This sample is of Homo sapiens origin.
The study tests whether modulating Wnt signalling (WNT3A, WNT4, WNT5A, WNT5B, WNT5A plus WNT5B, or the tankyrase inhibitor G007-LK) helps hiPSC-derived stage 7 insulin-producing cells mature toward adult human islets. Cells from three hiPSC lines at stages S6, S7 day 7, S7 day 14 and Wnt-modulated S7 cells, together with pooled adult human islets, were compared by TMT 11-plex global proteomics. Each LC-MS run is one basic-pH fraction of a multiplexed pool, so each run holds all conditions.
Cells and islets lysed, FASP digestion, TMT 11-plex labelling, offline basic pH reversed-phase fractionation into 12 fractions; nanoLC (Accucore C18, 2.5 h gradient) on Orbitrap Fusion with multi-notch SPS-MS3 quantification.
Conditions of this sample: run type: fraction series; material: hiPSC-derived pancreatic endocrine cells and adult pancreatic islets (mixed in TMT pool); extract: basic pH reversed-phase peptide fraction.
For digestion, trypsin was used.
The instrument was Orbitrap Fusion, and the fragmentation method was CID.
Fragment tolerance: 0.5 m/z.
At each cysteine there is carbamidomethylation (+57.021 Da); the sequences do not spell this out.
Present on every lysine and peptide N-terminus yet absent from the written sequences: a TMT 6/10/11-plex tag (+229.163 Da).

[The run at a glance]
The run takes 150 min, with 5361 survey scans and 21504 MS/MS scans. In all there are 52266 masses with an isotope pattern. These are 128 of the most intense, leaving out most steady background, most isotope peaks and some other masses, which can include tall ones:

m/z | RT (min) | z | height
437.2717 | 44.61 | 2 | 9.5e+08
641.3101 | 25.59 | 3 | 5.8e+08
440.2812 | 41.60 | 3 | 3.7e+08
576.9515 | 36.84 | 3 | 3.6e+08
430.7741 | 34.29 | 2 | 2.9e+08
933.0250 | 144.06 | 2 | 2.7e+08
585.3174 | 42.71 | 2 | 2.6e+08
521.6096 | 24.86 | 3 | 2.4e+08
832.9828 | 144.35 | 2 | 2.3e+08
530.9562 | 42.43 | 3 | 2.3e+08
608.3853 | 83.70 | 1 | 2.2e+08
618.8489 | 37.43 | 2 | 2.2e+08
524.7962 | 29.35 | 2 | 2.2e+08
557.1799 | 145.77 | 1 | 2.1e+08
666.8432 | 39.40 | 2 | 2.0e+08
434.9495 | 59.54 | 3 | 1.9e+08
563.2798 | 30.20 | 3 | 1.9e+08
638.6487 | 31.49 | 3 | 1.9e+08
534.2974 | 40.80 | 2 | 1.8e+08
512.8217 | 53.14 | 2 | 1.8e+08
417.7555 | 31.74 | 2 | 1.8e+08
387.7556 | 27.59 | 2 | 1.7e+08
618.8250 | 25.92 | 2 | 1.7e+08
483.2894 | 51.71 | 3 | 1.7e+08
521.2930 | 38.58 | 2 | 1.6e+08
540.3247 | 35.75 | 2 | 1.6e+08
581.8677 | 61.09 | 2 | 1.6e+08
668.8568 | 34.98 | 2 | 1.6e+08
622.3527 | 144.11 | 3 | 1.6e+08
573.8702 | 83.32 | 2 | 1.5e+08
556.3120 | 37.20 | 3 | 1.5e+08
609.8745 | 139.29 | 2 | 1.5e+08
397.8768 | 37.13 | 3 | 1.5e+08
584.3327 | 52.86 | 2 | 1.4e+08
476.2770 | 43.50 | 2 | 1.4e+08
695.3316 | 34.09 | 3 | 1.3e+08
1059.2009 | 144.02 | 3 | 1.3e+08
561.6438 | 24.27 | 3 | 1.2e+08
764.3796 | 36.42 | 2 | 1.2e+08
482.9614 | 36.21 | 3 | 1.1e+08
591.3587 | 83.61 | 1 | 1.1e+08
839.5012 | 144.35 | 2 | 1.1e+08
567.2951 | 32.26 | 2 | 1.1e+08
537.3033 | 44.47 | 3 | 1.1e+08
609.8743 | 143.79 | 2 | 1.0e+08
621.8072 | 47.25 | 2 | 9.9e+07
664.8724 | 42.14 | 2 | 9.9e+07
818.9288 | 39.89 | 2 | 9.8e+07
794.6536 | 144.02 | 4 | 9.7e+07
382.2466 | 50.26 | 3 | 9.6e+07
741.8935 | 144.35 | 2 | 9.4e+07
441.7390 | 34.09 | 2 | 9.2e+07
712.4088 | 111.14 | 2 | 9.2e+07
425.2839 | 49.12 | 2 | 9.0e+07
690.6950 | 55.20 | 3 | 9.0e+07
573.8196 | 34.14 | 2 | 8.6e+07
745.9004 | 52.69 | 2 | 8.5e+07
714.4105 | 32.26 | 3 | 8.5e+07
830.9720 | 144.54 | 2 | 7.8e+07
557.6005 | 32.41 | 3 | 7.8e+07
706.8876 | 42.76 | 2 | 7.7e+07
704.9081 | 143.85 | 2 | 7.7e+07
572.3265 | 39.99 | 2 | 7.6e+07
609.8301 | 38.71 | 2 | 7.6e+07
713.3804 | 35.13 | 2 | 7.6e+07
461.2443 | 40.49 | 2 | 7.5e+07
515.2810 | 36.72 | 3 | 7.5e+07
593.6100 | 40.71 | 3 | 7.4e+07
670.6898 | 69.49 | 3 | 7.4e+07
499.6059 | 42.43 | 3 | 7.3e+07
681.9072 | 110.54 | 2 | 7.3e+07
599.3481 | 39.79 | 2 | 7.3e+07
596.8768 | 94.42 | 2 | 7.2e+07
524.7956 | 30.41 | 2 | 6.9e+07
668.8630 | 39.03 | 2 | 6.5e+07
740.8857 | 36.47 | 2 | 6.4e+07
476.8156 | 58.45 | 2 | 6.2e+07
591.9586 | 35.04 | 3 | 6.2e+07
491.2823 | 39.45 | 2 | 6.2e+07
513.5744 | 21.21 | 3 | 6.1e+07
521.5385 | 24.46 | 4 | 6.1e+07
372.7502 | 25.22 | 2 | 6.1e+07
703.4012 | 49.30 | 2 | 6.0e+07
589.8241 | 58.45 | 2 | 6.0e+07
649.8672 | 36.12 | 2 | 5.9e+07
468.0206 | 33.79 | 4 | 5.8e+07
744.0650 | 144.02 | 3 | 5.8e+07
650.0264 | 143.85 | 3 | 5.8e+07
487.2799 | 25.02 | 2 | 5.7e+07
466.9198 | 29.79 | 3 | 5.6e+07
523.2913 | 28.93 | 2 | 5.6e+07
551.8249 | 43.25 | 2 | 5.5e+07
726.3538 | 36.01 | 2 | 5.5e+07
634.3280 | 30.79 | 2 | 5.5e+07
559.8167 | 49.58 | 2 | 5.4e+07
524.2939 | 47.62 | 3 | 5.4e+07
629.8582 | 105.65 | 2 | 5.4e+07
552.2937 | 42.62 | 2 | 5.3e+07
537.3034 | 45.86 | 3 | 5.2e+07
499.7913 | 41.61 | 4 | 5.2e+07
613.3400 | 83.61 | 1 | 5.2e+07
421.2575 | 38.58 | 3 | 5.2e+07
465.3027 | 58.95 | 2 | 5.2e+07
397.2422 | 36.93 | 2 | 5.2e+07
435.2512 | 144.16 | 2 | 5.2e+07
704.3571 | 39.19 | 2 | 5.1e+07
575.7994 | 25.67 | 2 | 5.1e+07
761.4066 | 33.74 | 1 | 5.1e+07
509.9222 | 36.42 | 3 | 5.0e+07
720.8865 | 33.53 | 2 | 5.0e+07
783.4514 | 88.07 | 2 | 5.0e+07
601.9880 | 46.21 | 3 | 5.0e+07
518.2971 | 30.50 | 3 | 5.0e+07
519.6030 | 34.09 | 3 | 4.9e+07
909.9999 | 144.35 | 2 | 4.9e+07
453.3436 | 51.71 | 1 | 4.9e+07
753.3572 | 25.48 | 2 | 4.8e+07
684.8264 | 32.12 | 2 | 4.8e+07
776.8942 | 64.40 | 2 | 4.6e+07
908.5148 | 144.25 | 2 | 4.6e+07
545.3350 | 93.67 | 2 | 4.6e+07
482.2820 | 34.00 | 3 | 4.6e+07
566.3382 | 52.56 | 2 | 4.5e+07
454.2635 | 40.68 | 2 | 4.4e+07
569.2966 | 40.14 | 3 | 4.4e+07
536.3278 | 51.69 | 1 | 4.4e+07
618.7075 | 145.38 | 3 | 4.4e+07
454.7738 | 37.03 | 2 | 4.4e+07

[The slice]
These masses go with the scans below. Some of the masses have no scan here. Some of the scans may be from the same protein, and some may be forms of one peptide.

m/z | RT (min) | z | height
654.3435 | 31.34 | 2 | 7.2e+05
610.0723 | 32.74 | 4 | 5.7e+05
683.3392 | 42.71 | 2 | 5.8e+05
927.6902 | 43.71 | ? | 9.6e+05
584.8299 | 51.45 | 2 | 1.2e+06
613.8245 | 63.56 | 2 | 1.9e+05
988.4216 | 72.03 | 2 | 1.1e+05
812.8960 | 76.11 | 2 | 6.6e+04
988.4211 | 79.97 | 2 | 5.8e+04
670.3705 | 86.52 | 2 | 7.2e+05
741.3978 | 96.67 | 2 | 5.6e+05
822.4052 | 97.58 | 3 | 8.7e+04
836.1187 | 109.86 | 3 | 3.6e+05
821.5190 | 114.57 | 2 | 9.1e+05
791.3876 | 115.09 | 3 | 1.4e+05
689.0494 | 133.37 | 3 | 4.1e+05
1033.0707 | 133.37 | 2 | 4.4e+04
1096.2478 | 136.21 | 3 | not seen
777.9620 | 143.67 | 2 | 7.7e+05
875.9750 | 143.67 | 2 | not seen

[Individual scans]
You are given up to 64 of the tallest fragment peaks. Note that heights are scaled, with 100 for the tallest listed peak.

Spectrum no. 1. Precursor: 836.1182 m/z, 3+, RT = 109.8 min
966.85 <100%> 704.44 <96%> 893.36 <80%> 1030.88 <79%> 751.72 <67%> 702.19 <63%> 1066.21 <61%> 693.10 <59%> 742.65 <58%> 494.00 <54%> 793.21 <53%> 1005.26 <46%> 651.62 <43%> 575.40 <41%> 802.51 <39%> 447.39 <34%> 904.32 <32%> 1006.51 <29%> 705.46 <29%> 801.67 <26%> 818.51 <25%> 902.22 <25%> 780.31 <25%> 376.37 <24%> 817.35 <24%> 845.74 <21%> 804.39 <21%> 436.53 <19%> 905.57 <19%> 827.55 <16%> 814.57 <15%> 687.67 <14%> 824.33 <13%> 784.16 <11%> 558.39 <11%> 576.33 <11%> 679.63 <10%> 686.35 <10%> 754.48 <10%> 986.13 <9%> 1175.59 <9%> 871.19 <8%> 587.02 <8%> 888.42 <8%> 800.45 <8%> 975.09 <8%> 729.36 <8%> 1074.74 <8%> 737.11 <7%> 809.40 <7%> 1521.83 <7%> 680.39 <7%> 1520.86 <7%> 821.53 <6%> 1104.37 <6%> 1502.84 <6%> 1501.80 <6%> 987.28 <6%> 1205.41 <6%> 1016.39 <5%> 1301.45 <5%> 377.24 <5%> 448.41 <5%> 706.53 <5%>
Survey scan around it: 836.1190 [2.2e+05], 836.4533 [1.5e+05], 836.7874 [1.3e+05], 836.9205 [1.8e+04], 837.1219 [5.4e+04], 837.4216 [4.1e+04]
Interpretation: ERLQDDSVETVTSIEQAK, probability 0.99
From: Protein farnesyltransferase subunit beta (FNTB, P49356)
Interpreted peaks: {"376.37": "y1", "377.24": "y1 iso1", "436.53": "b5^2", "447.39": "y2", "448.41": "y2 iso1", "494.00": "b6^2", "558.39": "y3-NH3", "575.40": "y3", "576.33": "y3 iso1", "587.02": "b8^2", "651.62": "b9^2", "686.35": "y4-H2O", "693.10": "b10-H2O^2", "702.19": "b10^2", "704.44": "y4", "705.46": "y4 iso1", "742.65": "b11-H2O^2", "751.72": "b11^2", "793.21": "b12-H2O^2", "800.45": "y5-NH3", "809.40": "y13-H2O^2", "817.35": "y5", "818.51": "y13^2", "845.74": "b13^2", "902.22": "b14^2", "904.32": "y6", "966.85": "b15^2", "1030.88": "b16^2", "1066.21": "b17^2", "1074.74": "y17^2", "1301.45": "b9", "1501.80": "b11", "1502.84": "y12-H2O", "1520.86": "y12", "1521.83": "y12 iso1"}

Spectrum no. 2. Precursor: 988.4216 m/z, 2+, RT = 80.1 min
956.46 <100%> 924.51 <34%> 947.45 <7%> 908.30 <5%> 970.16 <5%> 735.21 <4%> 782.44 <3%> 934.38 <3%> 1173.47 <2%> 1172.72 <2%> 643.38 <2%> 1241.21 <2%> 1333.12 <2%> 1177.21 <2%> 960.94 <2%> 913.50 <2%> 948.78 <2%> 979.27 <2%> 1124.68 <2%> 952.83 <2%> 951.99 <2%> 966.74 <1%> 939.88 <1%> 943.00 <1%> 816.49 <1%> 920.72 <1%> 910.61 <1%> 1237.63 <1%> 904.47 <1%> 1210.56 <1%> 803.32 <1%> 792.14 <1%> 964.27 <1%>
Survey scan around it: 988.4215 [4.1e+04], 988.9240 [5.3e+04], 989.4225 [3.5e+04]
Interpretation: MGGMEGPFGGGM(+15.99)ENM(+15.99)GR, probability 0.45 or M(+15.99)GGM(+15.99)EGPFGGGMENMGR, probability 0.05
Too few site-determining ions to place the modification firmly.
From: Heterogeneous nuclear ribonucleoprotein M (HNRNPM, P52272), if the peptide is right
Interpreted peaks for the leading candidate: {"735.21": "b5", "1241.21": "y12"}

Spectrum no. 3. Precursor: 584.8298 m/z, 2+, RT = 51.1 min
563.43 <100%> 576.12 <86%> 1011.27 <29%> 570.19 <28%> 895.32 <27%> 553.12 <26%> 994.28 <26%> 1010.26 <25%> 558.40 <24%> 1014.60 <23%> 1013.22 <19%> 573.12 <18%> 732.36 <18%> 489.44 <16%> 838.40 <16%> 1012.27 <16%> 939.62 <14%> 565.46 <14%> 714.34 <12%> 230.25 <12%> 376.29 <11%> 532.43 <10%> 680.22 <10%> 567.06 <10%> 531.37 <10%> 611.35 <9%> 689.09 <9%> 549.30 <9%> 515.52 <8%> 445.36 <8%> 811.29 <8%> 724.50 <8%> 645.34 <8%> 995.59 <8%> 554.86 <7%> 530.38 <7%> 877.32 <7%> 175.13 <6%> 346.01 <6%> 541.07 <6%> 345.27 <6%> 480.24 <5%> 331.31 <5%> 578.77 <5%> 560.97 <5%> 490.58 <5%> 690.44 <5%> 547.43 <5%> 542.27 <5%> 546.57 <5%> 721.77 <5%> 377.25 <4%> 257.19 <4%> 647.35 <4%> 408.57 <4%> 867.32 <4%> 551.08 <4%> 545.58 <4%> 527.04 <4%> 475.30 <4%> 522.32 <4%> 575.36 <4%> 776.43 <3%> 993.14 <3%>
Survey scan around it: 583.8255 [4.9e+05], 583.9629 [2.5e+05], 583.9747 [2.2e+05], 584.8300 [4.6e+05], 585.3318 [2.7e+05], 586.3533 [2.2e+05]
Interpretation: TNISSYVR, probability 0.99
From: Phosphatidate phosphatase LPIN1 (LPIN1, Q14693)
Interpreted peaks: {"175.13": "y1", "257.19": "y2-NH3", "331.31": "b1", "445.36": "b2", "530.38": "a3", "558.40": "b3", "576.12": "precursor-H2O^2", "611.35": "y5", "645.34": "b4", "714.34": "b5-H2O", "724.50": "y6", "732.36": "b5", "838.40": "y7", "877.32": "b6-H2O", "895.32": "b6"}

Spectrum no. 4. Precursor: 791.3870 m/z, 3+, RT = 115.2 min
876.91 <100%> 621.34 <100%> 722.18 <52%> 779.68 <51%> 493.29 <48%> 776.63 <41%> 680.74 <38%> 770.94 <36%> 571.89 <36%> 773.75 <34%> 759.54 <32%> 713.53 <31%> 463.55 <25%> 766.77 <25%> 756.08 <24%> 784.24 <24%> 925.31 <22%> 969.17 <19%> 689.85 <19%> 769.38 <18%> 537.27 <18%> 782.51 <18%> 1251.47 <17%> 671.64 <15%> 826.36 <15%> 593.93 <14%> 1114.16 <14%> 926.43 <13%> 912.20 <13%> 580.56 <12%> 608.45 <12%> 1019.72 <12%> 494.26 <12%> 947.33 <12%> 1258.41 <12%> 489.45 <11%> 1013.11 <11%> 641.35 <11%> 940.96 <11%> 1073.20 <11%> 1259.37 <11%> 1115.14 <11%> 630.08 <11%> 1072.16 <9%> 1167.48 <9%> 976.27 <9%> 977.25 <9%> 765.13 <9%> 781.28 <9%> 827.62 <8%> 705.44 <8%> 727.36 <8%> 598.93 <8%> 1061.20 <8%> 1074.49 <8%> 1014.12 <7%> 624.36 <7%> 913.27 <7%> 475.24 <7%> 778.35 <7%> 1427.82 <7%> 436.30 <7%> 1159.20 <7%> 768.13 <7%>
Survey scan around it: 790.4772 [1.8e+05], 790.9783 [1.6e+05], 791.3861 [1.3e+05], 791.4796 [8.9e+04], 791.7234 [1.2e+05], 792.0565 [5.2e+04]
Interpretation: NGPNDVVFSVTTQYQGTCR, probability 0.99
From: Phosphatidate phosphatase LPIN1 (LPIN1, Q14693)
Interpreted peaks: {"436.30": "y3", "475.24": "y4-H2O", "493.29": "y4", "494.26": "y4 iso1", "580.56": "b9^2", "621.34": "y5", "630.08": "b10^2", "680.74": "b11^2", "722.18": "b12-H2O^2", "727.36": "b5", "773.75": "y13^2", "784.24": "y6", "826.36": "b6", "876.91": "b14^2", "912.20": "y7", "913.27": "y7 iso1", "925.31": "b7", "926.43": "b7 iso1", "940.96": "b15^2", "969.17": "b16^2", "1019.72": "b17^2"}

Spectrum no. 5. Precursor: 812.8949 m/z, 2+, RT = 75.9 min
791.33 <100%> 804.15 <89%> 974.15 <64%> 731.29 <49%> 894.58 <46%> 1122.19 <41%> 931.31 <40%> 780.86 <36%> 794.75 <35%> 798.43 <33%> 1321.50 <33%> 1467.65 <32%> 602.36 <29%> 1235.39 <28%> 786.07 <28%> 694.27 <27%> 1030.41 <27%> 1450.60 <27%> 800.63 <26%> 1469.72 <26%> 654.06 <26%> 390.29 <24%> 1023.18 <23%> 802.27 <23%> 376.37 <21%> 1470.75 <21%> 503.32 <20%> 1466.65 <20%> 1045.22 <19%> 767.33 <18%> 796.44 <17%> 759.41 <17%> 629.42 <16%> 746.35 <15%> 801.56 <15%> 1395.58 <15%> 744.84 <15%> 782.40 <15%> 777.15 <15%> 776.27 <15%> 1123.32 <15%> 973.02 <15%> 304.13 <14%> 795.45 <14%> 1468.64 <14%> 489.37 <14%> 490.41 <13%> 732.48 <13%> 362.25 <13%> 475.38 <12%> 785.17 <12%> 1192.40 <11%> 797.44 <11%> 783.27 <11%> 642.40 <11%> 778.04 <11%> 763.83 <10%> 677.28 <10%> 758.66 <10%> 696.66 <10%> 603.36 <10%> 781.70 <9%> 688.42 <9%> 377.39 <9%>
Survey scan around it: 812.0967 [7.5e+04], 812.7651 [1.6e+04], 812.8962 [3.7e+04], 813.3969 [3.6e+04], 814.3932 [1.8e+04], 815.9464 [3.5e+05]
Interpretation: CIVEAENFEER, probability 0.99
From: Son of sevenless homolog 2 (SOS2, Q07890)
Interpreted peaks: {"304.13": "y2", "362.25": "a1", "390.29": "b1", "475.38": "a2", "503.32": "b2", "602.36": "b3", "603.36": "b3 iso1", "677.28": "y5-NH3", "694.27": "y5", "731.29": "b4", "732.48": "b4 iso1", "802.27": "b5", "804.15": "precursor-H2O^2", "894.58": "y7", "931.31": "b6", "1023.18": "y8", "1045.22": "b7", "1122.19": "y9", "1123.32": "y9 iso1", "1192.40": "b8", "1235.39": "y10", "1321.50": "b9", "1450.60": "b10"}

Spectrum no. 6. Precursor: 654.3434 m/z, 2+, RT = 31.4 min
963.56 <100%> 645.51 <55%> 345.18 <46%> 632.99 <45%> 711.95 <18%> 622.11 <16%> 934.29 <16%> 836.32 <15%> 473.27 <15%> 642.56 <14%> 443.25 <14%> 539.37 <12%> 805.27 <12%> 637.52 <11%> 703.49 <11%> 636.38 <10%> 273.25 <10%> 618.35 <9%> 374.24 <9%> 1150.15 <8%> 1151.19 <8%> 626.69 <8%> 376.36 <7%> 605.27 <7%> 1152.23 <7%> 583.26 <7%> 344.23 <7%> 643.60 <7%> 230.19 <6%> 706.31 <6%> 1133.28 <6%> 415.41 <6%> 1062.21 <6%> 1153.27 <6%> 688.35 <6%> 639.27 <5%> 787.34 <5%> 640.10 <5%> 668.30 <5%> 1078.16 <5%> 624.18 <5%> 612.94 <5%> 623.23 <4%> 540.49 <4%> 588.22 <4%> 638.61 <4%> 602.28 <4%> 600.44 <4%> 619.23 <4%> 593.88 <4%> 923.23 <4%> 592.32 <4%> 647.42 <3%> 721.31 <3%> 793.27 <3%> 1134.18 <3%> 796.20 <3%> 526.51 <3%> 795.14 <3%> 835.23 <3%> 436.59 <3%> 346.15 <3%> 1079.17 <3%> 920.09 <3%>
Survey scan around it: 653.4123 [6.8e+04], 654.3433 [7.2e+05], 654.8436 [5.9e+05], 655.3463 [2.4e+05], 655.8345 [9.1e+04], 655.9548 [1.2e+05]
Interpretation: DPYTVEQAR, probability 0.99
From: Peroxidasin homolog (PXDN, Q92626)
Interpreted peaks: {"345.18": "b1", "374.24": "y3", "473.27": "y8-H2O^2", "602.28": "y5", "605.27": "b3", "645.51": "precursor-H2O^2", "688.35": "b4-H2O", "703.49": "y6", "706.31": "b4", "787.34": "b5-H2O", "805.27": "b5", "934.29": "b6", "963.56": "y8"}

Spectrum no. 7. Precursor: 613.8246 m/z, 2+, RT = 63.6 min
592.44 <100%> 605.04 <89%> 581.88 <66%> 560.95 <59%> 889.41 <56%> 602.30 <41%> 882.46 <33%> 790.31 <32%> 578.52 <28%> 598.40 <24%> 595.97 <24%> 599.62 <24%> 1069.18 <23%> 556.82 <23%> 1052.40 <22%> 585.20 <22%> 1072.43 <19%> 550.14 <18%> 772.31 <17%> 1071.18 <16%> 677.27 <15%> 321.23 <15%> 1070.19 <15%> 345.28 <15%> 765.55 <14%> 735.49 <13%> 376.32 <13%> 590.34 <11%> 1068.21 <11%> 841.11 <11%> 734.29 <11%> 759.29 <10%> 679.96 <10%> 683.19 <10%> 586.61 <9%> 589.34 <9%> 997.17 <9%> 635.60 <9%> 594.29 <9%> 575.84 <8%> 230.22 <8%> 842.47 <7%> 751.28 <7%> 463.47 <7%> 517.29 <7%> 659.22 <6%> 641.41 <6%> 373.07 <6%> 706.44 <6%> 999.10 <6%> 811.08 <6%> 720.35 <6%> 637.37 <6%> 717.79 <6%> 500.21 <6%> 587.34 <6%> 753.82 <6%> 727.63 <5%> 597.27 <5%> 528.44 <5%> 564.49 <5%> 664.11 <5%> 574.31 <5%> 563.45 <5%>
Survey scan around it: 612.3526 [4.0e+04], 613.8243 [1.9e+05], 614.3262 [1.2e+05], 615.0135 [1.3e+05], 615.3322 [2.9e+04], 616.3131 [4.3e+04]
Interpretation: DMNSLVYR, probability 0.99
From: Serine/threonine-protein kinase Nek4 (NEK4, P51957)
Interpreted peaks: {"345.28": "b1", "376.32": "y6^2", "550.14": "y4", "590.34": "b3", "605.04": "precursor-H2O^2", "637.37": "y5", "659.22": "b4-H2O", "677.27": "b4", "734.29": "y6-NH3", "751.28": "y6", "772.31": "b5-H2O", "790.31": "b5", "882.46": "y7", "889.41": "b6", "1052.40": "b7"}

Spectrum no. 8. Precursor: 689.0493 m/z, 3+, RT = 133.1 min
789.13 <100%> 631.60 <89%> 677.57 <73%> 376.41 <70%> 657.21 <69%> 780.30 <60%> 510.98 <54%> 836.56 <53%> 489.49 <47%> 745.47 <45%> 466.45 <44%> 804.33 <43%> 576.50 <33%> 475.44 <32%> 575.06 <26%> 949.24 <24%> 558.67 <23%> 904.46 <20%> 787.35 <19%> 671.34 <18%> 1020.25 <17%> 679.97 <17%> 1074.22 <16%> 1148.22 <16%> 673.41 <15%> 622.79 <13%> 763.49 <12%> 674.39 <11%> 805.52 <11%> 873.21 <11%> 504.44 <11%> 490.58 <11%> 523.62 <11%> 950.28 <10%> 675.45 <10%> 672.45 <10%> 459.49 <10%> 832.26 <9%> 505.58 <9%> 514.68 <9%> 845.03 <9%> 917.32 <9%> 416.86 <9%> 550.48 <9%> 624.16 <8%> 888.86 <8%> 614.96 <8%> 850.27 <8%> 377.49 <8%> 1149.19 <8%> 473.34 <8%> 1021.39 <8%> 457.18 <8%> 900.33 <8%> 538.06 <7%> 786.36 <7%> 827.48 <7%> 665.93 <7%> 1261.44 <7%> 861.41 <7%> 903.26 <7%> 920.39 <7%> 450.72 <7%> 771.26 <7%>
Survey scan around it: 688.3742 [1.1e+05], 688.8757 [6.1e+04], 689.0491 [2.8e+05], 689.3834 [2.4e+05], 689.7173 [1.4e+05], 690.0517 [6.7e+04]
Interpretation: EQFESVAQLNNSLK, probability 0.99
From: Nesprin-2 (SYNE2, Q8WXH0)
Interpreted peaks: {"376.41": "y1", "377.49": "y1 iso1", "489.49": "y2", "490.58": "y2 iso1", "510.98": "b7^2", "523.62": "y7^2", "558.67": "y8^2", "575.06": "b8^2", "576.50": "y3", "631.60": "b9^2", "745.47": "b11^2", "786.36": "y5-H2O", "787.35": "y5-NH3", "789.13": "b12^2", "804.33": "y5", "805.52": "y5 iso1", "832.26": "b5-H2O", "836.56": "b13-H2O^2", "850.27": "b5", "900.33": "y6-NH3", "917.32": "y6", "949.24": "b6", "950.28": "b6 iso1", "1020.25": "b7", "1021.39": "b7 iso1", "1261.44": "b9"}

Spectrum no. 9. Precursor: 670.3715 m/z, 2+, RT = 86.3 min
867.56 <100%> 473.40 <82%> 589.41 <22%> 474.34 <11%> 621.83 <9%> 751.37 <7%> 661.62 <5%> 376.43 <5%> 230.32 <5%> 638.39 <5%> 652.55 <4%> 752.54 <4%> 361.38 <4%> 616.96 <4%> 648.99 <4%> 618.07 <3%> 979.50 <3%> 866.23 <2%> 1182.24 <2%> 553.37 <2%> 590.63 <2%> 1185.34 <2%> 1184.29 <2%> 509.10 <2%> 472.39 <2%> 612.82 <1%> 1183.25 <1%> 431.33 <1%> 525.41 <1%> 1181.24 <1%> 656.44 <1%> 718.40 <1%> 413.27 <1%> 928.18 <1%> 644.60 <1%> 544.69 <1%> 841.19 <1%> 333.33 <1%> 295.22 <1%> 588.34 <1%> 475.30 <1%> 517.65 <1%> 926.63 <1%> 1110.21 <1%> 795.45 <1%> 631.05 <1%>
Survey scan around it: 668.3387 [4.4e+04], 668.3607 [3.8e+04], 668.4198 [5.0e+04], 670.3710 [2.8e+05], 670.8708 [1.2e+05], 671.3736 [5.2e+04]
Interpretation: MLDYDPK, probability 0.99
From: Dual specificity tyrosine-phosphorylation-regulated kinase 1A (DYRK1A, Q13627)
Interpreted peaks: {"361.38": "b1", "376.43": "y1", "473.40": "y2", "589.41": "b3", "661.62": "precursor-H2O^2", "751.37": "y4", "867.56": "b5", "979.50": "y6"}

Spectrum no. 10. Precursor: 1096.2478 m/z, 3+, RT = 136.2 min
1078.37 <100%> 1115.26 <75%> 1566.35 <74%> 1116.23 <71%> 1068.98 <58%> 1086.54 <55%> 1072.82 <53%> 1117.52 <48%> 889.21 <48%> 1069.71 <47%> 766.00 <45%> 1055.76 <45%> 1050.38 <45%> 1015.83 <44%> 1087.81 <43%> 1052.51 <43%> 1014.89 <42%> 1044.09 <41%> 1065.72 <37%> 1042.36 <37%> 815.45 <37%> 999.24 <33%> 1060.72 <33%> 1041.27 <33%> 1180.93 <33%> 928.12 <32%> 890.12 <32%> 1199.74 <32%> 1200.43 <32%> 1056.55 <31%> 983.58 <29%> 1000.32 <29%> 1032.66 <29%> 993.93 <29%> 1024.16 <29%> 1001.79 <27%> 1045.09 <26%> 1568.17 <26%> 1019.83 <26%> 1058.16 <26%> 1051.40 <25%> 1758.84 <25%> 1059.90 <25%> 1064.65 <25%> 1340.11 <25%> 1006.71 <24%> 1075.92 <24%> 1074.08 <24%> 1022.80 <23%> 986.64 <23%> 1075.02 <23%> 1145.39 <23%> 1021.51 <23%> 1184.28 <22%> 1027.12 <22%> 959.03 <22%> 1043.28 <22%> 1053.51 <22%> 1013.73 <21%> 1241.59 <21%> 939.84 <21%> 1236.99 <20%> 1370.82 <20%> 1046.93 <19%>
Interpretation: ASNELALAELEEEEGKPEGPANSSK, probability 0.90
From: Ras-related protein Rab-15 (RAB15, P59190)
Interpreted peaks: {"889.21": "y7", "890.12": "y7 iso1", "928.12": "b7", "959.03": "y14^2", "999.24": "b8", "1086.54": "b16^2", "1115.26": "y9", "1199.74": "b18^2", "1236.99": "y19^2", "1241.59": "b10"}

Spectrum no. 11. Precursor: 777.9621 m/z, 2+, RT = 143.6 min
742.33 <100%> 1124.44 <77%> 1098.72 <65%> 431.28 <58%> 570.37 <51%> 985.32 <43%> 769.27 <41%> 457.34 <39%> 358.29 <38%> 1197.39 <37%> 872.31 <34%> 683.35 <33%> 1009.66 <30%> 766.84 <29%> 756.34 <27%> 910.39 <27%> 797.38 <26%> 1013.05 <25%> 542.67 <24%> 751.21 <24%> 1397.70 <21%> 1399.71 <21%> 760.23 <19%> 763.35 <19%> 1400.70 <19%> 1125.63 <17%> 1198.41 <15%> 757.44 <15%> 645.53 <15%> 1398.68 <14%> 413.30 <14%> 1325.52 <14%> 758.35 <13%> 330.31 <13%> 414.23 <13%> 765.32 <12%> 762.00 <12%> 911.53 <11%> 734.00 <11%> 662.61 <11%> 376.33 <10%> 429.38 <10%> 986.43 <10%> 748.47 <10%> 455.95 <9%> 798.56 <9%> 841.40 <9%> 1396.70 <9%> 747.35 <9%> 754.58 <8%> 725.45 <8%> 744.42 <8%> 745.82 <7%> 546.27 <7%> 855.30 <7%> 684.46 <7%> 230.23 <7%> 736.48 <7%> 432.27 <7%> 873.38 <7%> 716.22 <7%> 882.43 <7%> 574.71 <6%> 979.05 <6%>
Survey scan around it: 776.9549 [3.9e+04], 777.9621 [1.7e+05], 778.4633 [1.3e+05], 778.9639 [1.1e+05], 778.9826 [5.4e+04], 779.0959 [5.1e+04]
Interpretation: QVIINLVDQAGR, probability 0.99
From: Phosphatidylinositide phosphatase SAC2 (INPP5F, Q9Y2H2)
Interpreted peaks: {"330.31": "a1", "358.29": "b1", "429.38": "a2", "431.28": "y4", "432.27": "y4 iso1", "457.34": "b2", "546.27": "y5", "570.37": "b3", "683.35": "b4", "684.46": "b4 iso1", "769.27": "precursor-H2O^2", "797.38": "b5", "798.56": "b5 iso1", "855.30": "y8-NH3", "872.31": "y8", "873.38": "y8 iso1", "882.43": "a6", "910.39": "b6", "911.53": "b6 iso1", "985.32": "y9", "986.43": "y9 iso1", "1009.66": "b7", "1098.72": "y10", "1124.44": "b8", "1125.63": "b8 iso1", "1197.39": "y11", "1198.41": "y11 iso1"}

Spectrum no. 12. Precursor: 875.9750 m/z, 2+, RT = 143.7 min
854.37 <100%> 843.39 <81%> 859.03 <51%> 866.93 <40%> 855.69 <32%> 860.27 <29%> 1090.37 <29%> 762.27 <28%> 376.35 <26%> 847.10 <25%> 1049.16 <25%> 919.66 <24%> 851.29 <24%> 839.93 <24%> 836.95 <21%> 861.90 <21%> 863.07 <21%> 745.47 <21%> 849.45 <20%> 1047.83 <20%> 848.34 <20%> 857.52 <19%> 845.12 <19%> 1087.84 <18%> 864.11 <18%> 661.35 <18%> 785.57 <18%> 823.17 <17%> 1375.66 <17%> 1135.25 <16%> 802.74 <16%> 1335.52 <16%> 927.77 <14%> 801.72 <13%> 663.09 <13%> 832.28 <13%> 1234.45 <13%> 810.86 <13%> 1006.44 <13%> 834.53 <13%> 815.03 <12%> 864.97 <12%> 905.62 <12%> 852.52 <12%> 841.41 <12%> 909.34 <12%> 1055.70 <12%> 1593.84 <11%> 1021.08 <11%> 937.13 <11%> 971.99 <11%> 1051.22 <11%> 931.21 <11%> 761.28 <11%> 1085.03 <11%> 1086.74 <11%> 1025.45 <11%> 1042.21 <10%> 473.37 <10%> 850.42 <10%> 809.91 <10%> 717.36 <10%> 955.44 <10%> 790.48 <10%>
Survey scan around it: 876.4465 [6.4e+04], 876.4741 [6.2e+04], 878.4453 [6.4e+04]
Interpretation: WTVEESEWVK, probability 0.98
From: Telomeric repeat-binding factor 2 (TERF2, Q15554)
Interpreted peaks: {"376.35": "y1", "661.35": "y3", "717.36": "a4", "745.47": "b4", "790.48": "y4", "866.93": "precursor-H2O^2", "1006.44": "y6", "1375.66": "b9"}

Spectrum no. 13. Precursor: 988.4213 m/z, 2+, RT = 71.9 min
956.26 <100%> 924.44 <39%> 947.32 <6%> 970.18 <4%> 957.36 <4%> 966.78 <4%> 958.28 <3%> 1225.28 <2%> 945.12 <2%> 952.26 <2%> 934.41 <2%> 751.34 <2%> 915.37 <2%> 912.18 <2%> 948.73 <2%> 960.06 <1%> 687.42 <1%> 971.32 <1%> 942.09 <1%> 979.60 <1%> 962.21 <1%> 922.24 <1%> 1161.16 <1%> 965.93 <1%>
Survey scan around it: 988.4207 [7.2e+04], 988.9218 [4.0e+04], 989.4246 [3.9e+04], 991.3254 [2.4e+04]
Interpretation: M(+15.99)GGMEGPFGGGM(+15.99)ENMGR, probability 0.20 or M(+15.99)GGMEGPFGGGMENM(+15.99)GR, probability 0.15 or MGGM(+15.99)EGPFGGGM(+15.99)ENMGR, probability 0.10 or MGGM(+15.99)EGPFGGGMENM(+15.99)GR, probability 0.10
Too few site-determining ions to place the modification firmly.
From: Heterogeneous nuclear ribonucleoprotein M (HNRNPM, P52272), if the peptide is right
Interpreted peaks for the leading candidate: {"924.44": "y9"}

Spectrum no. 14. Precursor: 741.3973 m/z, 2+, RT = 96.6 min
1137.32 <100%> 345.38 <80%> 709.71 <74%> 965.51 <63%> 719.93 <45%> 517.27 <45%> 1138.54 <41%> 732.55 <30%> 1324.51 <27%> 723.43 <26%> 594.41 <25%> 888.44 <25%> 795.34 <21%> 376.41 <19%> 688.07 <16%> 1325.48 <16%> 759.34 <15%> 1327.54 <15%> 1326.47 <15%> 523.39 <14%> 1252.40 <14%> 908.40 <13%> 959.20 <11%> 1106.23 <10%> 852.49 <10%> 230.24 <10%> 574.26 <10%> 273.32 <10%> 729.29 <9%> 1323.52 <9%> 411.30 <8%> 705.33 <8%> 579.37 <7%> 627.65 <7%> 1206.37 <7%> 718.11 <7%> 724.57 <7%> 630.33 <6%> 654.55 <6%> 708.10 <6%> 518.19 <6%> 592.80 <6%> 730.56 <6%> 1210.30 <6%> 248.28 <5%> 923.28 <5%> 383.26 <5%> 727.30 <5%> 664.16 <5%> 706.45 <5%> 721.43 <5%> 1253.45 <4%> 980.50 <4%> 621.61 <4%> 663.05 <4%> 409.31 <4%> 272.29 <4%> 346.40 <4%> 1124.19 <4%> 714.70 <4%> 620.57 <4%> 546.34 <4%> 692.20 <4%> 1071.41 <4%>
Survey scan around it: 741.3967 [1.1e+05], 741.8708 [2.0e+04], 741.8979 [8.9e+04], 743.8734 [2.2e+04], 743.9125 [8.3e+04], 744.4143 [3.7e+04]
Interpretation: N(+0.98)GDLEEAFK, probability 0.98
From: DNA excision repair protein ERCC-6-like (ERCC6L, Q2NKX8)
Interpreted peaks: {"345.38": "b1", "376.41": "y1", "517.27": "b3", "518.19": "b3 iso1", "523.39": "y2", "594.41": "y3", "630.33": "b4", "705.33": "y4-H2O", "723.43": "y4", "724.57": "y4 iso1", "732.55": "precursor-H2O^2", "759.34": "b5", "852.49": "y5", "888.44": "b6", "965.51": "y6", "1137.32": "y8"}

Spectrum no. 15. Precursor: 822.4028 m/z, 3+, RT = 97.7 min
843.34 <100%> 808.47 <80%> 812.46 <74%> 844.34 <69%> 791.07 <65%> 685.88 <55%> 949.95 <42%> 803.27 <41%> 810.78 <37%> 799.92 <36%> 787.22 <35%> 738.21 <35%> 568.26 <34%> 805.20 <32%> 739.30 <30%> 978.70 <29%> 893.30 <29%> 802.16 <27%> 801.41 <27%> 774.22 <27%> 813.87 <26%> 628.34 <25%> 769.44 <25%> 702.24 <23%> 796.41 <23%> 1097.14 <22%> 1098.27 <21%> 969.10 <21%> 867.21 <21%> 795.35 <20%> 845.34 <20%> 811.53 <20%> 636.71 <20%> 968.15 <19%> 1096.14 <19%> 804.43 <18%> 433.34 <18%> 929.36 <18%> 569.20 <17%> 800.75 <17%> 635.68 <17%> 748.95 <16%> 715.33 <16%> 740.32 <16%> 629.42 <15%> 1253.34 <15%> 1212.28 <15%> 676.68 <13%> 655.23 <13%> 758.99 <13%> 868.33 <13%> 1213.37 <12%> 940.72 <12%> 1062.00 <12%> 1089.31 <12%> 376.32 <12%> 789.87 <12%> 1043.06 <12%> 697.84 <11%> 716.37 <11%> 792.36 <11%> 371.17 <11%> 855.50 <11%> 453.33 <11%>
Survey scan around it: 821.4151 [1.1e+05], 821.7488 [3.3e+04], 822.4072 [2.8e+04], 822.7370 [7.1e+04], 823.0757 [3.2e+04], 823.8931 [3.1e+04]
Interpretation: STPLSQPSAN(+0.98)GVQTEGLDYDR, probability 0.90
From: Protein enabled homolog (ENAH, Q8N8S7)
Interpreted peaks: {"453.33": "y3", "568.26": "y4", "569.20": "y4 iso1", "628.34": "b4", "635.68": "b11^2", "715.33": "b5", "738.21": "y6", "791.07": "b14-H2O^2", "799.92": "b14^2", "843.34": "b6", "844.34": "b6 iso1", "855.50": "b15-H2O^2", "867.21": "y7", "868.33": "y7 iso1", "949.95": "b17^2"}

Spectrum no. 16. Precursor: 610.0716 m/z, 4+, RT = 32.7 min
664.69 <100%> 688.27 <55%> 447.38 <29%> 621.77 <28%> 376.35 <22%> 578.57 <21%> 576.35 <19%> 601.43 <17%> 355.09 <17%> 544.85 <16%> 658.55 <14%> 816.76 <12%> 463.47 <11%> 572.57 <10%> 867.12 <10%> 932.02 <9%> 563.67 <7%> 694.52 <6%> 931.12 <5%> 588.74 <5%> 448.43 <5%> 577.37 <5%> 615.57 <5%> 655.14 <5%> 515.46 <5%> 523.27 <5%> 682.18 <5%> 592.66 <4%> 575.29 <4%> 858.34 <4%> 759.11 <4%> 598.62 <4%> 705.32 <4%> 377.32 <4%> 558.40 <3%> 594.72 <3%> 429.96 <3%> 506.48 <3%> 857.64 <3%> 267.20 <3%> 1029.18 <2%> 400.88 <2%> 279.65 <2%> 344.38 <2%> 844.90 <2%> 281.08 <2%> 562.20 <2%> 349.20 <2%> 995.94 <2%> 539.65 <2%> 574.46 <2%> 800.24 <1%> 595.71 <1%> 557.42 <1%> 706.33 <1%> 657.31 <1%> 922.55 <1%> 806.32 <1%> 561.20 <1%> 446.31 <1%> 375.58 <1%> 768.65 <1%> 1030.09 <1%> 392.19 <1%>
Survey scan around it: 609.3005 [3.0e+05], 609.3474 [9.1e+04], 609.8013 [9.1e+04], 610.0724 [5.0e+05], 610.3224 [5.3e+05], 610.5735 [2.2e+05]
Interpretation: RKDADVEDEDTEEAK, probability 0.99
From: RNA helicase aquarius (AQR, O60306)
Interpreted peaks: {"376.35": "y1", "377.32": "y1 iso1", "429.96": "b3^2", "447.38": "y2", "448.43": "y2 iso1", "463.47": "b8^3", "544.85": "b10^3", "558.40": "y3-H2O", "572.57": "b6^2", "576.35": "y3", "577.37": "y3 iso1", "578.57": "b11^3", "621.77": "b12^3", "664.69": "b13^3", "688.27": "b14^3", "694.52": "b8^2", "705.32": "y4", "706.33": "y4 iso1", "759.11": "b9^2", "816.76": "b10^2", "867.12": "b11^2"}

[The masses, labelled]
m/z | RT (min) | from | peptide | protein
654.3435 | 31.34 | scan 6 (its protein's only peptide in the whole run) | DPYTVEQAR | PXDN (rests on one peptide)
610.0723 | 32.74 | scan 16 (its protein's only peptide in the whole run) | RKDADVEDEDTEEAK | AQR (rests on one peptide)
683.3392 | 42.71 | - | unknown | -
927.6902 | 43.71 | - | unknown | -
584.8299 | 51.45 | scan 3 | TNISSYVR | LPIN1
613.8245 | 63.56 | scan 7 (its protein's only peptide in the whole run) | DMNSLVYR | NEK4 (rests on one peptide)
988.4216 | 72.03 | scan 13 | M(+15.99)GGMEGPFGGGM(+15.99)ENMGR (only a guess) | HNRNPM, if the peptide is right
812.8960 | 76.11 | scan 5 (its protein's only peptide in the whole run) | CIVEAENFEER | SOS2 (rests on one peptide)
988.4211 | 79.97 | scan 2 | MGGMEGPFGGGM(+15.99)ENM(+15.99)GR (only a guess) | HNRNPM, if the peptide is right
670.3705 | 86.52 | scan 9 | MLDYDPK | DYRK1A
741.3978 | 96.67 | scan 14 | N(+0.98)GDLEEAFK | ERCC6L
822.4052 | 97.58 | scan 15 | STPLSQPSAN(+0.98)GVQTEGLDYDR | ENAH
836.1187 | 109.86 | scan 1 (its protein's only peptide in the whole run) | ERLQDDSVETVTSIEQAK | FNTB (rests on one peptide)
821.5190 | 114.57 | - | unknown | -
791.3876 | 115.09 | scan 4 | NGPNDVVFSVTTQYQGTCR | LPIN1
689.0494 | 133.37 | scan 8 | EQFESVAQLNNSLK | SYNE2
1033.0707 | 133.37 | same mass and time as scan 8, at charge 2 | EQFESVAQLNNSLK | SYNE2
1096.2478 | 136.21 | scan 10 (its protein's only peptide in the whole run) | ASNELALAELEEEEGKPEGPANSSK | RAB15 (rests on one peptide)
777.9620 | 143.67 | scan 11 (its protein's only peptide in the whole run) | QVIINLVDQAGR | INPP5F (rests on one peptide)
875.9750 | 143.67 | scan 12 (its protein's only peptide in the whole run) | WTVEESEWVK | TERF2 (rests on one peptide)

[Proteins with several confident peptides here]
- Scans 3 and 4: 2 peptides of Phosphatidate phosphatase LPIN1 (LPIN1, Q14693). These scans cover residues 642-660 and 834-841 of its 890 residues.